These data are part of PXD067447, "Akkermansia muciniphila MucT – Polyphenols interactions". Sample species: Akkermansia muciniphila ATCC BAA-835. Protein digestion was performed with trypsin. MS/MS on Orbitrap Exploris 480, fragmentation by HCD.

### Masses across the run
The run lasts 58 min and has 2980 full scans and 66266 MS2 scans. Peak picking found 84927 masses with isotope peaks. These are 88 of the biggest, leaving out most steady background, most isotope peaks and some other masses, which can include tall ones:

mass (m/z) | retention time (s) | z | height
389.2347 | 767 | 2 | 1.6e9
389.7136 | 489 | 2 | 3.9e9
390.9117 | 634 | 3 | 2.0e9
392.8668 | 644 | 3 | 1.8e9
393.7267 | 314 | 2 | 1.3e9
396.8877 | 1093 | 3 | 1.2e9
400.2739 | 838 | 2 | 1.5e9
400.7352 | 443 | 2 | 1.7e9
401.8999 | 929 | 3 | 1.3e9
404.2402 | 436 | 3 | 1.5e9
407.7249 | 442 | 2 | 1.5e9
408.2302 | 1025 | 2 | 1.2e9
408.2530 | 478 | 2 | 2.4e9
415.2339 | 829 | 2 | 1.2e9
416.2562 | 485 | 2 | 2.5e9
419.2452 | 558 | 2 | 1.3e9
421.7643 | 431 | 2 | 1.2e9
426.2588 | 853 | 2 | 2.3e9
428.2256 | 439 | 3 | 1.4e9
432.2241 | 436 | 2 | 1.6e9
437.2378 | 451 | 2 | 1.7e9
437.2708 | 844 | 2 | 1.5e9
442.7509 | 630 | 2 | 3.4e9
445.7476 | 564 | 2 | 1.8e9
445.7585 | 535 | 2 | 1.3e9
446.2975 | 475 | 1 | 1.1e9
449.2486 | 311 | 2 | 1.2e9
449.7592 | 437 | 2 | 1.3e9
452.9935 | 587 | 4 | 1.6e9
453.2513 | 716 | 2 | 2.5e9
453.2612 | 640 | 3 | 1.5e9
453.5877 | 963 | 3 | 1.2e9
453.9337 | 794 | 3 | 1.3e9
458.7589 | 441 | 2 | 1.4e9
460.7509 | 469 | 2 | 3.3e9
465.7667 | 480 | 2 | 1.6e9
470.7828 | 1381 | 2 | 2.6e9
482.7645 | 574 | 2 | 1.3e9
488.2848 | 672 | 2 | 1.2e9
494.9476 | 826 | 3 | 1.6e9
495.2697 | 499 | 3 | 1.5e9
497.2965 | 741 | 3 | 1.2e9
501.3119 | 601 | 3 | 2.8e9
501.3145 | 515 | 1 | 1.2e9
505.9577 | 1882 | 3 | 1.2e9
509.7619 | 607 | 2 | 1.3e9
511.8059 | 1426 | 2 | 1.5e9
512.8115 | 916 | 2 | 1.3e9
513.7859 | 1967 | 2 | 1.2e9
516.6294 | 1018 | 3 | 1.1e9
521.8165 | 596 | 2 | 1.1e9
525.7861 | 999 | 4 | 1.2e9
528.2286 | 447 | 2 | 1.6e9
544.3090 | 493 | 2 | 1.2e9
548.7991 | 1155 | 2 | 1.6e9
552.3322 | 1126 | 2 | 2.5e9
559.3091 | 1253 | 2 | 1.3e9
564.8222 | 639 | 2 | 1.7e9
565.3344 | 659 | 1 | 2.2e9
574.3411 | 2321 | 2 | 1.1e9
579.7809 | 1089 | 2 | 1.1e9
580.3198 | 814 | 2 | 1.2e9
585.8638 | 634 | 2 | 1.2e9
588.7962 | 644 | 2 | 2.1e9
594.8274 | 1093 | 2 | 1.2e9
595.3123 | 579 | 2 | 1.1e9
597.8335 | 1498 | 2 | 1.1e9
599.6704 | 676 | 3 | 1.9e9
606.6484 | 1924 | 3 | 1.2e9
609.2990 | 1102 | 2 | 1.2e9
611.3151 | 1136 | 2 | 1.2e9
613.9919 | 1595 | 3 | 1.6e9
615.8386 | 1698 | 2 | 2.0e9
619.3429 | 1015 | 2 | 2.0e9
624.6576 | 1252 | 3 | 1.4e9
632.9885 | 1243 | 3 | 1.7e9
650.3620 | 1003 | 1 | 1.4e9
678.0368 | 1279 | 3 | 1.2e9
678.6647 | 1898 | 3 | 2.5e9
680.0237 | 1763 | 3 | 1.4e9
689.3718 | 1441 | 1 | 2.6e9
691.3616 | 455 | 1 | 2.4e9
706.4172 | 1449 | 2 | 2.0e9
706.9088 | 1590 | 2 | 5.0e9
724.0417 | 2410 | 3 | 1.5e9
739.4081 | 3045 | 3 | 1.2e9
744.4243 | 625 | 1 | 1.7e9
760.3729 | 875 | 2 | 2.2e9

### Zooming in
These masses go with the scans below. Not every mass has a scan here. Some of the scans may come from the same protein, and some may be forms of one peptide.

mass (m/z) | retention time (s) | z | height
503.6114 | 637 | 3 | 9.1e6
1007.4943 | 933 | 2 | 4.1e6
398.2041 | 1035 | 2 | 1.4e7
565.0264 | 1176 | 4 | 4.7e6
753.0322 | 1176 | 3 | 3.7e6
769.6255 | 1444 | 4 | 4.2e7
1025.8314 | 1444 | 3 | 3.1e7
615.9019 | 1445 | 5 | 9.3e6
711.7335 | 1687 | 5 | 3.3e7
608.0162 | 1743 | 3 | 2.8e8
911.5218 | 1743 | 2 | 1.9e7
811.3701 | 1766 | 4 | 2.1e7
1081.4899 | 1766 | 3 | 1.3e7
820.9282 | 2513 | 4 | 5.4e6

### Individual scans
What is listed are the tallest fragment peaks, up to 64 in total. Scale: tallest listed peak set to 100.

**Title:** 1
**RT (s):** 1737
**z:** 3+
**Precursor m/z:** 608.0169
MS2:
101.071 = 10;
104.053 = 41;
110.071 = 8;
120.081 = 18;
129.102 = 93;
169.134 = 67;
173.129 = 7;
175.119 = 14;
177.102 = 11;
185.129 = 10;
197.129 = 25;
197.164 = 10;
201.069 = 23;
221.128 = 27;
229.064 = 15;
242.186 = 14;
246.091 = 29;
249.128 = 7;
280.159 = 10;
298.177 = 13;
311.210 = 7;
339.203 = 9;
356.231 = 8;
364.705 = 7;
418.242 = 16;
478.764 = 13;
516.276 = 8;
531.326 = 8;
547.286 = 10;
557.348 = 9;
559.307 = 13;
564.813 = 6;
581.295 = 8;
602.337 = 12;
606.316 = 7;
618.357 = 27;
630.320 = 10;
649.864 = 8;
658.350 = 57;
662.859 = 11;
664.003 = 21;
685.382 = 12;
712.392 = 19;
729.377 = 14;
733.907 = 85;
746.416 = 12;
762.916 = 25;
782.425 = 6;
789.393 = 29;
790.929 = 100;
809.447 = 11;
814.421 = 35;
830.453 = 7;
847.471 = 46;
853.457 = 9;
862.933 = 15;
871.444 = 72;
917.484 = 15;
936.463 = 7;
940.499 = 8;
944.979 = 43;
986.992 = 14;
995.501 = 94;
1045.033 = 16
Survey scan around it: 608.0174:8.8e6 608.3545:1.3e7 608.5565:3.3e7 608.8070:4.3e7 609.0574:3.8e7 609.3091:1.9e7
Ion assignments: 175.119 y1; 559.307 y4; 280.159 y4++; 564.813 y9++; 649.864 y11++; 685.382 y12++; 733.907 y13++; 790.929 y14++; 847.471 y15++; 242.186 b2; 356.231 b3; 746.416 b14++; 782.425 y14-NH3++; 339.203 b3-NH3; 602.337 parent-NH3+++
Putative peptide: KINPAAVEVLLDNNRR
Conf.: high
Also possible: none
From: Glycoside hydrolase family 31 (Amuc_1008, B2UQU9)
Likely co-fragmented peptide: MNPVTFNCTVLRDGHQSLAATR (4+, m/z 608.56): 246.091 b2; 418.242 y4; 531.326 y5; 618.357 y6; 940.499 y9

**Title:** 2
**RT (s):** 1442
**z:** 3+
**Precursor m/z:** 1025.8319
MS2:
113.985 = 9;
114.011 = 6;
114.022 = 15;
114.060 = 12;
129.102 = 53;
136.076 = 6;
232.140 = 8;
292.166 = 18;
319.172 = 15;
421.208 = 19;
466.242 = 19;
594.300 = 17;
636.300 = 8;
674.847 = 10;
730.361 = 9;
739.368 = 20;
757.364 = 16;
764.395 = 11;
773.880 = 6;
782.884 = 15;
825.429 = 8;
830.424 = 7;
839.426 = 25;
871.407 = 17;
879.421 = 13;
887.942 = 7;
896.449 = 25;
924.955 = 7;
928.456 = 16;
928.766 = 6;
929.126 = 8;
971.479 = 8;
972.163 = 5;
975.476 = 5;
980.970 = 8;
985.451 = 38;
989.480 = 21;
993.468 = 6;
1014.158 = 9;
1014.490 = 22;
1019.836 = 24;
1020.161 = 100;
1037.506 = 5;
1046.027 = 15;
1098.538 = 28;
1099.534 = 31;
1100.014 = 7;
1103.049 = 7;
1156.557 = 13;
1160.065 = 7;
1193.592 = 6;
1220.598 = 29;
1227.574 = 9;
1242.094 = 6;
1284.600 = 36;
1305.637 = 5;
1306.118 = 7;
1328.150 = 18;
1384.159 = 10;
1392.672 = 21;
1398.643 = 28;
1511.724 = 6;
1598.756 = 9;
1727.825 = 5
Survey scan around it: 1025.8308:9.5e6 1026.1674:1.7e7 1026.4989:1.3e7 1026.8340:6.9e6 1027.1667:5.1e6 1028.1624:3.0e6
Ion assignments: 232.140 y2; 319.172 y3; 466.242 y4; 594.300 y5; 757.364 y6; 871.407 y7; 985.451 y8; 1098.538 y9; 1227.574 y10; 1284.600 y11; 1398.643 y12; 1511.724 y13; 1598.756 y14; 928.456 y16++; 1156.557 y21++; 1328.150 y24++; 1392.672 y25++; 971.479 y26+++; 292.166 b2; 421.208 b3; 636.300 b5; 764.395 b6; 879.421 b7; 993.468 b8; 1220.598 b11; 674.847 b12++; 739.368 b13++; 782.884 b14++; 839.426 b15++; 896.449 b16++; 924.955 b17++; 989.480 b18++; 1046.027 b19++; 1103.049 b20++; 1160.065 b21++; 1305.637 b23++; 1384.159 y25-NH3++; 730.361 b13-H2O++; 773.880 b14-H2O++; 830.424 b15-H2O++; 887.942 b16-NH3++; 980.970 b18-NH3++; 1037.506 b19-NH3++; 1019.836 parent-H2O+++; 1020.161 parent-NH3+++; 136.076 immonium Y; 1099.534 y9 isotope
Putative peptide: YKESQKDNGGIKESLNGELNNYQFSGR
Conf.: high
Also possible: none
From: Glycoside hydrolase family 31 (Amuc_1008, B2UQU9)

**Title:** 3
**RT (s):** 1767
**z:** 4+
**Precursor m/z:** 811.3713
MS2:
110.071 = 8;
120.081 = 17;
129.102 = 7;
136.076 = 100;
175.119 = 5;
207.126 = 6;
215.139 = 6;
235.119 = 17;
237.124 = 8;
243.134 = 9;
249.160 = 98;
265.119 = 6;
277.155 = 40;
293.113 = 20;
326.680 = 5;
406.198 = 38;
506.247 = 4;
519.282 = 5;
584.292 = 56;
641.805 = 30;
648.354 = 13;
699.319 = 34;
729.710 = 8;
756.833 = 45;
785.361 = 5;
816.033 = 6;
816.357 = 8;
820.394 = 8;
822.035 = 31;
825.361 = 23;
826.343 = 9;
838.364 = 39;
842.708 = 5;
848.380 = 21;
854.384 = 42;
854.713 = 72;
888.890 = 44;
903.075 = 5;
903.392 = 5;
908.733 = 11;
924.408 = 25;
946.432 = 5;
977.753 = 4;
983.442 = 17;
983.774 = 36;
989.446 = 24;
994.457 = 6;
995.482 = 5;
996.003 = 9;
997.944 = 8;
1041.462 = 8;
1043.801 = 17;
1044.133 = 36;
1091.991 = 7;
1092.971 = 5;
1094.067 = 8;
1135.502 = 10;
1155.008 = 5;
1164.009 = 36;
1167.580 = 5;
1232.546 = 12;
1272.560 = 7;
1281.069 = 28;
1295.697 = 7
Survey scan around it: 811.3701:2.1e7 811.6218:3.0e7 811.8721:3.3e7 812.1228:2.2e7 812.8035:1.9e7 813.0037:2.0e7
Ion assignments: 175.119 y1; 326.680 y5++; 506.247 y8++; 1167.580 y10; 584.292 y10++; 641.805 y11++; 699.319 y12++; 756.833 y13++; 838.364 y14++; 888.890 y15++; 924.408 y16++; 997.944 y17++; 1041.462 y18++; 1091.991 y19++; 1135.502 y20++; 1164.009 y21++; 1232.546 y22++; 822.035 y22+++; 1281.069 y23++; 854.384 y23+++; 908.733 y24+++; 946.432 y25+++; 989.446 y26+++; 1043.801 y27+++; 277.155 b2; 406.198 b3; 519.282 b4; 994.457 y8-NH3; 1155.008 y21-H2O++; 1272.560 y23-NH3++; 249.160 a2; 207.126 int(PH-CO); 215.139 int(EL-CO); 235.119 int(PH); 237.124 int(TY-CO); 243.134 int(EL); 265.119 int(TY); 293.113 int(YE); 110.071 immonium H; 120.081 immonium F; 136.076 immonium Y; 854.713 y23+++ isotope; 1044.133 y27+++ isotope
Putative peptide: IYELYPHGSTSFATYDDDGVTEEYRTGR
Conf.: high
Also possible: none
From: Glycoside hydrolase family 31 (Amuc_1008, B2UQU9)

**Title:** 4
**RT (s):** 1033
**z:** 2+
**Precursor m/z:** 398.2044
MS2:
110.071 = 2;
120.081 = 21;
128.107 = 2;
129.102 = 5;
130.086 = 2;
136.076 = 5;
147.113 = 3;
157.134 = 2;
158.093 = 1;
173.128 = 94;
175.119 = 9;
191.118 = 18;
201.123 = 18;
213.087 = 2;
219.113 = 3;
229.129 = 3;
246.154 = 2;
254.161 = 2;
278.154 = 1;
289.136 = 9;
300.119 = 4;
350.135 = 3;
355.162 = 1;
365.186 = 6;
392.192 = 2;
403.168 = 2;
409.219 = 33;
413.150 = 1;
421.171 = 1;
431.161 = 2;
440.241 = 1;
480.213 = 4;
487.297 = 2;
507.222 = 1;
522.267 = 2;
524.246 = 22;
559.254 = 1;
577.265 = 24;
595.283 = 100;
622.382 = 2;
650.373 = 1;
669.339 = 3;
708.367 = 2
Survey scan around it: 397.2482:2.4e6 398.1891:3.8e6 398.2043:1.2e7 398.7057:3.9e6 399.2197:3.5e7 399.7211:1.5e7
Ion assignments: 175.119 y1; 246.154 y2; 409.219 y3; 524.246 y4; 595.283 y5; 708.367 y6; 201.123 b2; 158.093 y1-NH3; 229.129 y2-NH3; 392.192 y3-NH3; 507.222 y4-NH3; 173.128 a2; 350.135 int(ADY); 421.171 int(ADYA); 136.076 immonium Y
Putative peptide: SLADYAR
Conf.: high
Also possible: none
From: Glycoside hydrolase family 31 (Amuc_1008, B2UQU9)

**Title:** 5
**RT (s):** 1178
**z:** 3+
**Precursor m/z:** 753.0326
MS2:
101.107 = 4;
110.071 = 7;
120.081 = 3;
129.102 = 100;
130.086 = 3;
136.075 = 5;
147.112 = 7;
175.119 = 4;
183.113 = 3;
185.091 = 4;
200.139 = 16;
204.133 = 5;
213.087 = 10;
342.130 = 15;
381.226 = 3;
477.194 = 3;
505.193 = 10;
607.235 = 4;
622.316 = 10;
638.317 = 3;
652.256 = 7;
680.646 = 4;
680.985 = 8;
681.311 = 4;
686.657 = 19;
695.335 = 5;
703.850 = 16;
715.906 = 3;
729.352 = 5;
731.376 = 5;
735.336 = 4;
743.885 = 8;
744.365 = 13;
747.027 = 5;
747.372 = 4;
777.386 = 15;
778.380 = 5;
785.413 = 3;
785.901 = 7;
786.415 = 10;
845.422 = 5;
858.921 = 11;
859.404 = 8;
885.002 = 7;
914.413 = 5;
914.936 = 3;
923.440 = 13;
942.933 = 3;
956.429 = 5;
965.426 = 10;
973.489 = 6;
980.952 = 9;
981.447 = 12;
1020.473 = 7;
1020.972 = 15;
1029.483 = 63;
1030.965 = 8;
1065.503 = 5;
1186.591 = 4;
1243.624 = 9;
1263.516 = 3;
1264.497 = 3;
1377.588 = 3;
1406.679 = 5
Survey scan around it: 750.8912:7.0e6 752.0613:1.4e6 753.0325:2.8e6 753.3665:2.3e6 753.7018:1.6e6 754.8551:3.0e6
Ion assignments: 147.112 y1; 845.422 y7; 973.489 y8; 1186.591 y11; 1243.624 y12; 622.316 y12++; 1406.679 y13; 703.850 y13++; 777.386 y14++; 858.921 y15++; 923.440 y16++; 980.952 y17++; 1029.483 y18++; 686.657 y18+++; 729.352 y19+++; 200.139 b2; 129.102 y1-H2O; 130.086 y1-NH3; 695.335 y13-NH3++; 914.936 y16-NH3++; 1020.473 y18-H2O++; 1020.972 y18-NH3++; 183.113 b2-NH3; 747.027 parent-H2O+++; 185.091 int(PD-CO); 213.087 int(PD); 342.130 int(PDE); 505.193 int(PDEY); 652.256 int(PDEYF); 101.107 immonium K; 110.071 immonium H; 120.081 immonium F; 136.075 immonium Y; 981.447 y17++ isotope
Putative peptide: AKPDEYFYGGGVQNGRFSHK
Conf.: high
Also possible: none
From: Glycoside hydrolase family 31 (Amuc_1008, B2UQU9)

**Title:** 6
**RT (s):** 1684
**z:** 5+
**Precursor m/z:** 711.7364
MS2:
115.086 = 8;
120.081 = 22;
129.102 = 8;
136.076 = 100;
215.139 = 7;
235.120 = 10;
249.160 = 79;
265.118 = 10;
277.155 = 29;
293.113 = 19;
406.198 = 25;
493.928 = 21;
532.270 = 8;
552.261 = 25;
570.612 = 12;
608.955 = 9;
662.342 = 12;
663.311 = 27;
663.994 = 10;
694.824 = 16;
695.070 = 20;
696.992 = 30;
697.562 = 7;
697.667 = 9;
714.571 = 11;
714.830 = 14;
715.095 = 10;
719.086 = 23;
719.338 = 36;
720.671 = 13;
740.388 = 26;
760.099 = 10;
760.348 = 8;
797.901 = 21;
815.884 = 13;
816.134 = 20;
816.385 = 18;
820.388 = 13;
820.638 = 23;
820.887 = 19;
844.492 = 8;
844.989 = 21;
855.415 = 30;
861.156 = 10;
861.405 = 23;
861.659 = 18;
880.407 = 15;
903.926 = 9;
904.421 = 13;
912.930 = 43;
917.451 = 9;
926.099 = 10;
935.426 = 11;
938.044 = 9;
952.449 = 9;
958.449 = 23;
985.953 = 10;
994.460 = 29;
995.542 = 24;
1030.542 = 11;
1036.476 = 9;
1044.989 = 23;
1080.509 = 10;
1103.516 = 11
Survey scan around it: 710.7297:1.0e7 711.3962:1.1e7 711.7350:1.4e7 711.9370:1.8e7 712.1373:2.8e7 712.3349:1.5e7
Compared with scan 3, this peptide measures about 312.19 Da heavier. The peaks in common include scan 3's b2 and b3. Moved by the same mass, divided by the ion's charge: scan 3's y8++ to 662.342 (y11++ here), y10++ to 740.388 (y13++ here), y11++ to 797.901 (y14++ here), y12++ to 855.415 (y15++ here), y13++ to 912.930 (y16++ here).
Ion assignments: 662.342 y11++; 740.388 y13++; 493.928 y13+++; 797.901 y14++; 532.270 y14+++; 855.415 y15++; 570.612 y15+++; 912.930 y16++; 608.955 y16+++; 994.460 y17++; 663.311 y17+++; 1044.989 y18++; 696.992 y18+++; 1080.509 y19++; 720.671 y19+++; 861.405 y23+++; 880.407 y24+++; 926.099 y25+++; 958.449 y26+++; 277.155 b2; 406.198 b3; 903.926 y16-H2O++; 904.421 y16-NH3++; 985.953 y17-NH3++; 1036.476 y18-NH3++; 249.160 a2; 235.120 int(PH); 265.118 int(TY); 293.113 int(YE); 120.081 immonium F; 136.076 immonium Y
Putative peptide: IYELYPHGSTSFATYDDDGVTEEYRTGRGVR
Conf.: fairly high
Also possible: none
From: Glycoside hydrolase family 31 (Amuc_1008, B2UQU9)
Likely co-fragmented peptide: IKWQTEMLPAGGTDAGAMQK (3+, m/z 711.69): 917.451 b7; 935.426 y10; 1030.542 b8; 1103.516 y12

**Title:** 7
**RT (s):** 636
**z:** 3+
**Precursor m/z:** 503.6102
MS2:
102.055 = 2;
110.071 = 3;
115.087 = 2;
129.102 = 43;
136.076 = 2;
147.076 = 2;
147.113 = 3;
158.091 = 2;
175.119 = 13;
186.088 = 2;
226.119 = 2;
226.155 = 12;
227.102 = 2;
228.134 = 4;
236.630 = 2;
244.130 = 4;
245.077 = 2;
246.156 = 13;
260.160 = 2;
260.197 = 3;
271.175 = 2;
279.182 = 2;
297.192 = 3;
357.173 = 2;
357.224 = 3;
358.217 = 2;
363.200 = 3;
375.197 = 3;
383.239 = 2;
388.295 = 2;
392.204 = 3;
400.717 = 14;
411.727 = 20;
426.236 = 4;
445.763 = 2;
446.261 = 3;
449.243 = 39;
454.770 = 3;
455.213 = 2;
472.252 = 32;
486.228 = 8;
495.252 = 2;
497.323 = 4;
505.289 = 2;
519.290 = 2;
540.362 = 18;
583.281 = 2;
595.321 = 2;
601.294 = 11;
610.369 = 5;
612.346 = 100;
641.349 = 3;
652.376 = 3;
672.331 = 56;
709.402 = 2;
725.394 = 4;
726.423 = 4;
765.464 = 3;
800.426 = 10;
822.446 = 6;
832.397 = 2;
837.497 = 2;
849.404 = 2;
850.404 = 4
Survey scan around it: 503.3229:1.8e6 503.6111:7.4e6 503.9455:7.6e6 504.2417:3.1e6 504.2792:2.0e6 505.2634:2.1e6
Ion assignments: 175.119 y1; 246.156 y2; 375.197 y3; 472.252 y4; 236.630 y4++; 601.294 y5; 672.331 y6; 800.426 y7; 400.717 y7++; 449.243 y8++; 641.349 y11++; 228.134 b3; 497.323 b5; 612.346 b6; 709.402 b7; 837.497 b8; 454.770 b9++; 519.290 b10++; 158.091 y1-NH3; 583.281 y5-H2O; 392.204 y7-NH3++; 595.321 b6-NH3; 445.763 b9-H2O++; 226.155 int(PK); 227.102 int(EP); 297.192 int(PKA); 426.236 int(PKAE); 102.055 immonium E
Putative peptide: GGIIRDPKAEPEAR
Conf.: high
Also possible: none
From: Glycoside hydrolase family 31 (Amuc_1008, B2UQU9)

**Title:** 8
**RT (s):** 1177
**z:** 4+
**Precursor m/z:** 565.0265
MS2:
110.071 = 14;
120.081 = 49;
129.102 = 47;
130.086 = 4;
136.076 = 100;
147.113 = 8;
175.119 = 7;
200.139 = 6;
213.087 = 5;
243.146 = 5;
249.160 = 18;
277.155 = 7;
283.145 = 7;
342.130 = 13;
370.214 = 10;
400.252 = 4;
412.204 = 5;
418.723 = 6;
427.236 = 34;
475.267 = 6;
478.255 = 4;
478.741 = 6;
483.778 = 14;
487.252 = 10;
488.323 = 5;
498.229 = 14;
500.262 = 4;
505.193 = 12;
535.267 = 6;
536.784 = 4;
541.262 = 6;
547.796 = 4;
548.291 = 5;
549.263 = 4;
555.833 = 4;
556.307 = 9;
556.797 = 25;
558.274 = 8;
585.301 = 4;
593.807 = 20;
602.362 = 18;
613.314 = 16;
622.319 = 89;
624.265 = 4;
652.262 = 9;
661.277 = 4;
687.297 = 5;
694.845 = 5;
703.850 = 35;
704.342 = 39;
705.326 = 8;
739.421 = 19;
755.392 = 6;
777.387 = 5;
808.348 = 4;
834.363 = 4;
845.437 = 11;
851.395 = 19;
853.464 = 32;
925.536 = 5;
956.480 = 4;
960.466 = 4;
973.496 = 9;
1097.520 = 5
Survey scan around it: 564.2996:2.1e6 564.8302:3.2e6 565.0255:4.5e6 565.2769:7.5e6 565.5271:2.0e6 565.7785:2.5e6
The same neutral mass as scan 5, at another charge and at about the same time. The peaks in common include scan 5's b2, y1, y7, y8, y12++, y13++ and y14++.
Ion assignments: 147.113 y1; 845.437 y7; 973.496 y8; 487.252 y8++; 536.784 y9++; 593.807 y11++; 622.319 y12++; 703.850 y13++; 777.387 y14++; 200.139 b2; 541.262 b5; 851.395 b7; 129.102 y1-H2O; 130.086 y1-NH3; 500.262 y4-H2O; 478.741 y8-NH3++; 613.314 y12-H2O++; 694.845 y13-H2O++; 687.297 b6-NH3; 834.363 b7-NH3; 213.087 int(PD); 342.130 int(PDE); 505.193 int(PDEY); 652.262 int(PDEYF); 110.071 immonium H; 120.081 immonium F; 136.076 immonium Y
Putative peptide: AKPDEYFYGGGVQNGRFSHK
Conf.: high
Also possible: none
From: Glycoside hydrolase family 31 (Amuc_1008, B2UQU9)

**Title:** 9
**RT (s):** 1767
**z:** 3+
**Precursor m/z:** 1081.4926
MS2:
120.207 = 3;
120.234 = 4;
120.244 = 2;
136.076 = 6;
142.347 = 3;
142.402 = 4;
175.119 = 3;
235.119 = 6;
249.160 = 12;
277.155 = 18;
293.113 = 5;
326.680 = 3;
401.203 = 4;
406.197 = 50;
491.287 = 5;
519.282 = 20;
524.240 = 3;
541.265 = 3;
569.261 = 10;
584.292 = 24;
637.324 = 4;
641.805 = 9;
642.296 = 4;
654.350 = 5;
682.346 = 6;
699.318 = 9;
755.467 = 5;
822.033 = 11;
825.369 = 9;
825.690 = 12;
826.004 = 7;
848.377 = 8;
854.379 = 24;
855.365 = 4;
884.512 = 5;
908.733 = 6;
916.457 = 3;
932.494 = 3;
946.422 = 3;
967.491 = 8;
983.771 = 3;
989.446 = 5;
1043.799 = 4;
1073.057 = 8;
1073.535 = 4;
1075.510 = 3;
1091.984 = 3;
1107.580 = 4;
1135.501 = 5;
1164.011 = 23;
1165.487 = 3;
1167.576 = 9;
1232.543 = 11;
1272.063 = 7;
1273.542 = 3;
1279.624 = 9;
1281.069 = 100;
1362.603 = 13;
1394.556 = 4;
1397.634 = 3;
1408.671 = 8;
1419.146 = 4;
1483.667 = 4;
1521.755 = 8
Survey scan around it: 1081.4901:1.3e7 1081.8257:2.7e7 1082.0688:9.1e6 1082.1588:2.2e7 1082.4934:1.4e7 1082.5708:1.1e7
The same neutral mass as scan 3, at another charge and at about the same time. Recurring here: that scan's y19++, y20++, y21++, y22++, y23++, y25+++, y26+++ and y27+++.
Ion assignments: 175.119 y1; 326.680 y5++; 1167.576 y10; 584.292 y10++; 641.805 y11++; 1397.634 y12; 699.318 y12++; 1091.984 y19++; 1135.501 y20++; 1164.011 y21++; 1232.543 y22++; 1281.069 y23++; 1362.603 y24++; 1419.146 y25++; 946.422 y25+++; 1483.667 y26++; 989.446 y26+++; 1043.799 y27+++; 277.155 b2; 406.197 b3; 519.282 b4; 682.346 b5; 916.457 b7; 1272.063 y23-H2O++; 249.160 a2; 491.287 a4; 654.350 a5; 235.119 int(PH); 293.113 int(YE); 569.261 int(YELY); 136.076 immonium Y
Putative peptide: IYELYPHGSTSFATYDDDGVTEEYRTGR
Conf.: fairly high
Also possible: none
From: Glycoside hydrolase family 31 (Amuc_1008, B2UQU9)
Likely co-fragmented peptide: AIDTLKLEGDEATGAQIVYR (2+, m/z 1082.07): 401.203 b4; 755.467 b7; 884.512 b8; 1107.580 y10; 1279.624 y12; 1408.671 y13; 1521.755 y14

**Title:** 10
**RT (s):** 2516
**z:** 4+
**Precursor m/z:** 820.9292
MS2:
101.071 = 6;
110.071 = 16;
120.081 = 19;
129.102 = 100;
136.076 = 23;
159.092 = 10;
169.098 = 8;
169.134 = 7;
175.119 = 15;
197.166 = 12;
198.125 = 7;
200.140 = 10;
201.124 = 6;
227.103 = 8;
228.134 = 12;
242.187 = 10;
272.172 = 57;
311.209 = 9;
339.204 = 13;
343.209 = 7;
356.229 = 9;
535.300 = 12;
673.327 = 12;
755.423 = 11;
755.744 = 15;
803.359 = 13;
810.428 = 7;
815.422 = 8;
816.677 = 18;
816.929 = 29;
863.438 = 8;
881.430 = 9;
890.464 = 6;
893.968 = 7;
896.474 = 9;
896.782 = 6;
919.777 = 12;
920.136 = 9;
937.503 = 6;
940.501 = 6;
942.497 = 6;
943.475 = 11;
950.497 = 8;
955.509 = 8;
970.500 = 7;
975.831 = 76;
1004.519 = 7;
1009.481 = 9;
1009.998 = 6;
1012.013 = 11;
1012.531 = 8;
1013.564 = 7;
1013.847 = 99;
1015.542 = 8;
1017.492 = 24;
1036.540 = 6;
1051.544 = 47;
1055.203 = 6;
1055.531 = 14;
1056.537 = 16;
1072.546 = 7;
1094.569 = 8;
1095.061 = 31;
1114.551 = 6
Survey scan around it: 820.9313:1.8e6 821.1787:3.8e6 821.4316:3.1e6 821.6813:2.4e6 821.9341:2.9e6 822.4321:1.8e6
Compared with scan 1, the neutral mass is about 1458.66 Da heavier. Shared peaks include that scan's b2, b3 and y1. Moved by the same mass, divided by the ion's charge: that scan's y4++ to 1009.481 (y16++ here).
Ion assignments: 175.119 y1; 535.300 y4; 1017.492 y8; 1009.481 y16++; 673.327 y16+++; 943.475 y24+++; 975.831 y25+++; 1013.847 y26+++; 1051.544 y27+++; 242.187 b2; 356.229 b3; 755.423 b20+++; 1114.551 y18-H2O++; 339.204 b3-NH3; 816.677 parent-NH3++++; 169.098 int(PA); 200.140 int(IN-CO); 228.134 int(IN); 120.081 immonium F; 136.076 immonium Y; 816.929 parent-NH3++++ isotope
Putative peptide: KINPAAVEVLLDNNRRMTLDFYGDNVFR
Conf.: fairly high
Also possible: none
From: Glycoside hydrolase family 31 (Amuc_1008, B2UQU9)

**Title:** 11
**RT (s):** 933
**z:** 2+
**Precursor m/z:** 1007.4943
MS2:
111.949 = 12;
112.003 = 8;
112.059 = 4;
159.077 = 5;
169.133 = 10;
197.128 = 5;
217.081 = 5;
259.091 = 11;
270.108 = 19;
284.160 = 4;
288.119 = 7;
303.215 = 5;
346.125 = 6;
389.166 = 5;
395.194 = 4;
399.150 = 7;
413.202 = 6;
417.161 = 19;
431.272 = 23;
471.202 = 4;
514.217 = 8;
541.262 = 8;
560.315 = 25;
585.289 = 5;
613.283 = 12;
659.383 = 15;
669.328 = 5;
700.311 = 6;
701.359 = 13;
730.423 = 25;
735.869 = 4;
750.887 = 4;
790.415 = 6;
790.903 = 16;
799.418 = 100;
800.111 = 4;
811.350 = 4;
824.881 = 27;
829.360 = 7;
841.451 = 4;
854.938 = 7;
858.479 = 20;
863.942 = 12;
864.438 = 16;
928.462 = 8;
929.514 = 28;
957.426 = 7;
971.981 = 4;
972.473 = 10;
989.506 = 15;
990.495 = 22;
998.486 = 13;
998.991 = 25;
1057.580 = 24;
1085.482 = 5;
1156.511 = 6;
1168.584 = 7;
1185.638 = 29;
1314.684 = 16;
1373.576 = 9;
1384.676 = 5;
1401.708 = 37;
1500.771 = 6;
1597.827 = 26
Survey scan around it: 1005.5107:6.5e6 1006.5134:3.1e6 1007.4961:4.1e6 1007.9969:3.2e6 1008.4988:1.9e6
Ion assignments: 303.215 y2; 431.272 y4; 560.315 y5; 659.383 y6; 730.423 y7; 858.479 y8; 929.514 y9; 1057.580 y10; 1185.638 y11; 1314.684 y12; 1401.708 y13; 701.359 y13++; 1500.771 y14; 750.887 y14++; 1597.827 y15; 799.418 y15++; 863.942 y16++; 928.462 y17++; 971.981 y18++; 159.077 b2; 288.119 b3; 417.161 b4; 514.217 b5; 613.283 b6; 700.311 b7; 829.360 b8; 957.426 b9; 1085.482 b10; 1156.511 b11; 841.451 y8-NH3; 1384.676 y13-NH3; 790.415 y15-H2O++; 790.903 y15-NH3++; 854.938 y16-H2O++; 270.108 b3-H2O; 399.150 b4-H2O; 811.350 b8-H2O; 389.166 a4; 585.289 a6; 998.486 parent-H2O++; 998.991 parent-NH3++; 169.133 int(PV-CO); 197.128 int(PV); 217.081 int(SE); 259.091 int(EE); 284.160 int(PVS); 346.125 int(SEE); 413.202 int(EPVS); 541.262 int(PVSEQ); 864.438 y16++ isotope
Putative peptide: ASEEPVSEQQAQAVEGARK
Conf.: high
Also possible: none
From: Glycoside hydrolase family 31 (Amuc_1008, B2UQU9)

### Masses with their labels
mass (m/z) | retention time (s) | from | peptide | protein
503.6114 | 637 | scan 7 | GGIIRDPKAEPEAR | Glycoside hydrolase family 31 (B2UQU9)
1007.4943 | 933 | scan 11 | ASEEPVSEQQAQAVEGARK | Glycoside hydrolase family 31 (B2UQU9)
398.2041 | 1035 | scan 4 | SLADYAR | Glycoside hydrolase family 31 (B2UQU9)
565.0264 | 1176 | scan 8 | AKPDEYFYGGGVQNGRFSHK | Glycoside hydrolase family 31 (B2UQU9)
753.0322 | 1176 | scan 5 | AKPDEYFYGGGVQNGRFSHK | Glycoside hydrolase family 31 (B2UQU9)
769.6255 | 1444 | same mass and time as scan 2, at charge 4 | YKESQKDNGGIKESLNGELNNYQFSGR | Glycoside hydrolase family 31 (B2UQU9)
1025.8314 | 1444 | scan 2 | YKESQKDNGGIKESLNGELNNYQFSGR | Glycoside hydrolase family 31 (B2UQU9)
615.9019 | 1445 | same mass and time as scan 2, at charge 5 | YKESQKDNGGIKESLNGELNNYQFSGR | Glycoside hydrolase family 31 (B2UQU9)
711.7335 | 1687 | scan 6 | IYELYPHGSTSFATYDDDGVTEEYRTGRGVR | Glycoside hydrolase family 31 (B2UQU9)
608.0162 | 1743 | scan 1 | KINPAAVEVLLDNNRR | Glycoside hydrolase family 31 (B2UQU9)
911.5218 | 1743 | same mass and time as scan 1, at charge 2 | KINPAAVEVLLDNNRR | Glycoside hydrolase family 31 (B2UQU9)
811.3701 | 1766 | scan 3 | IYELYPHGSTSFATYDDDGVTEEYRTGR | Glycoside hydrolase family 31 (B2UQU9)
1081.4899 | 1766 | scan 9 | IYELYPHGSTSFATYDDDGVTEEYRTGR | Glycoside hydrolase family 31 (B2UQU9)
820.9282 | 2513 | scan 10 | KINPAAVEVLLDNNRRMTLDFYGDNVFR | Glycoside hydrolase family 31 (B2UQU9)

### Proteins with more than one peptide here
- Scans 1, 2, 3, 4, 5, 6, 7, 8, 9, 10 and 11: 9 peptides of Glycoside hydrolase family 31 (Amuc_1008, B2UQU9). These scans cover residues 31-76, 83-96, 167-186, 307-333, 374-380 and 692-722 of its 1311 residues.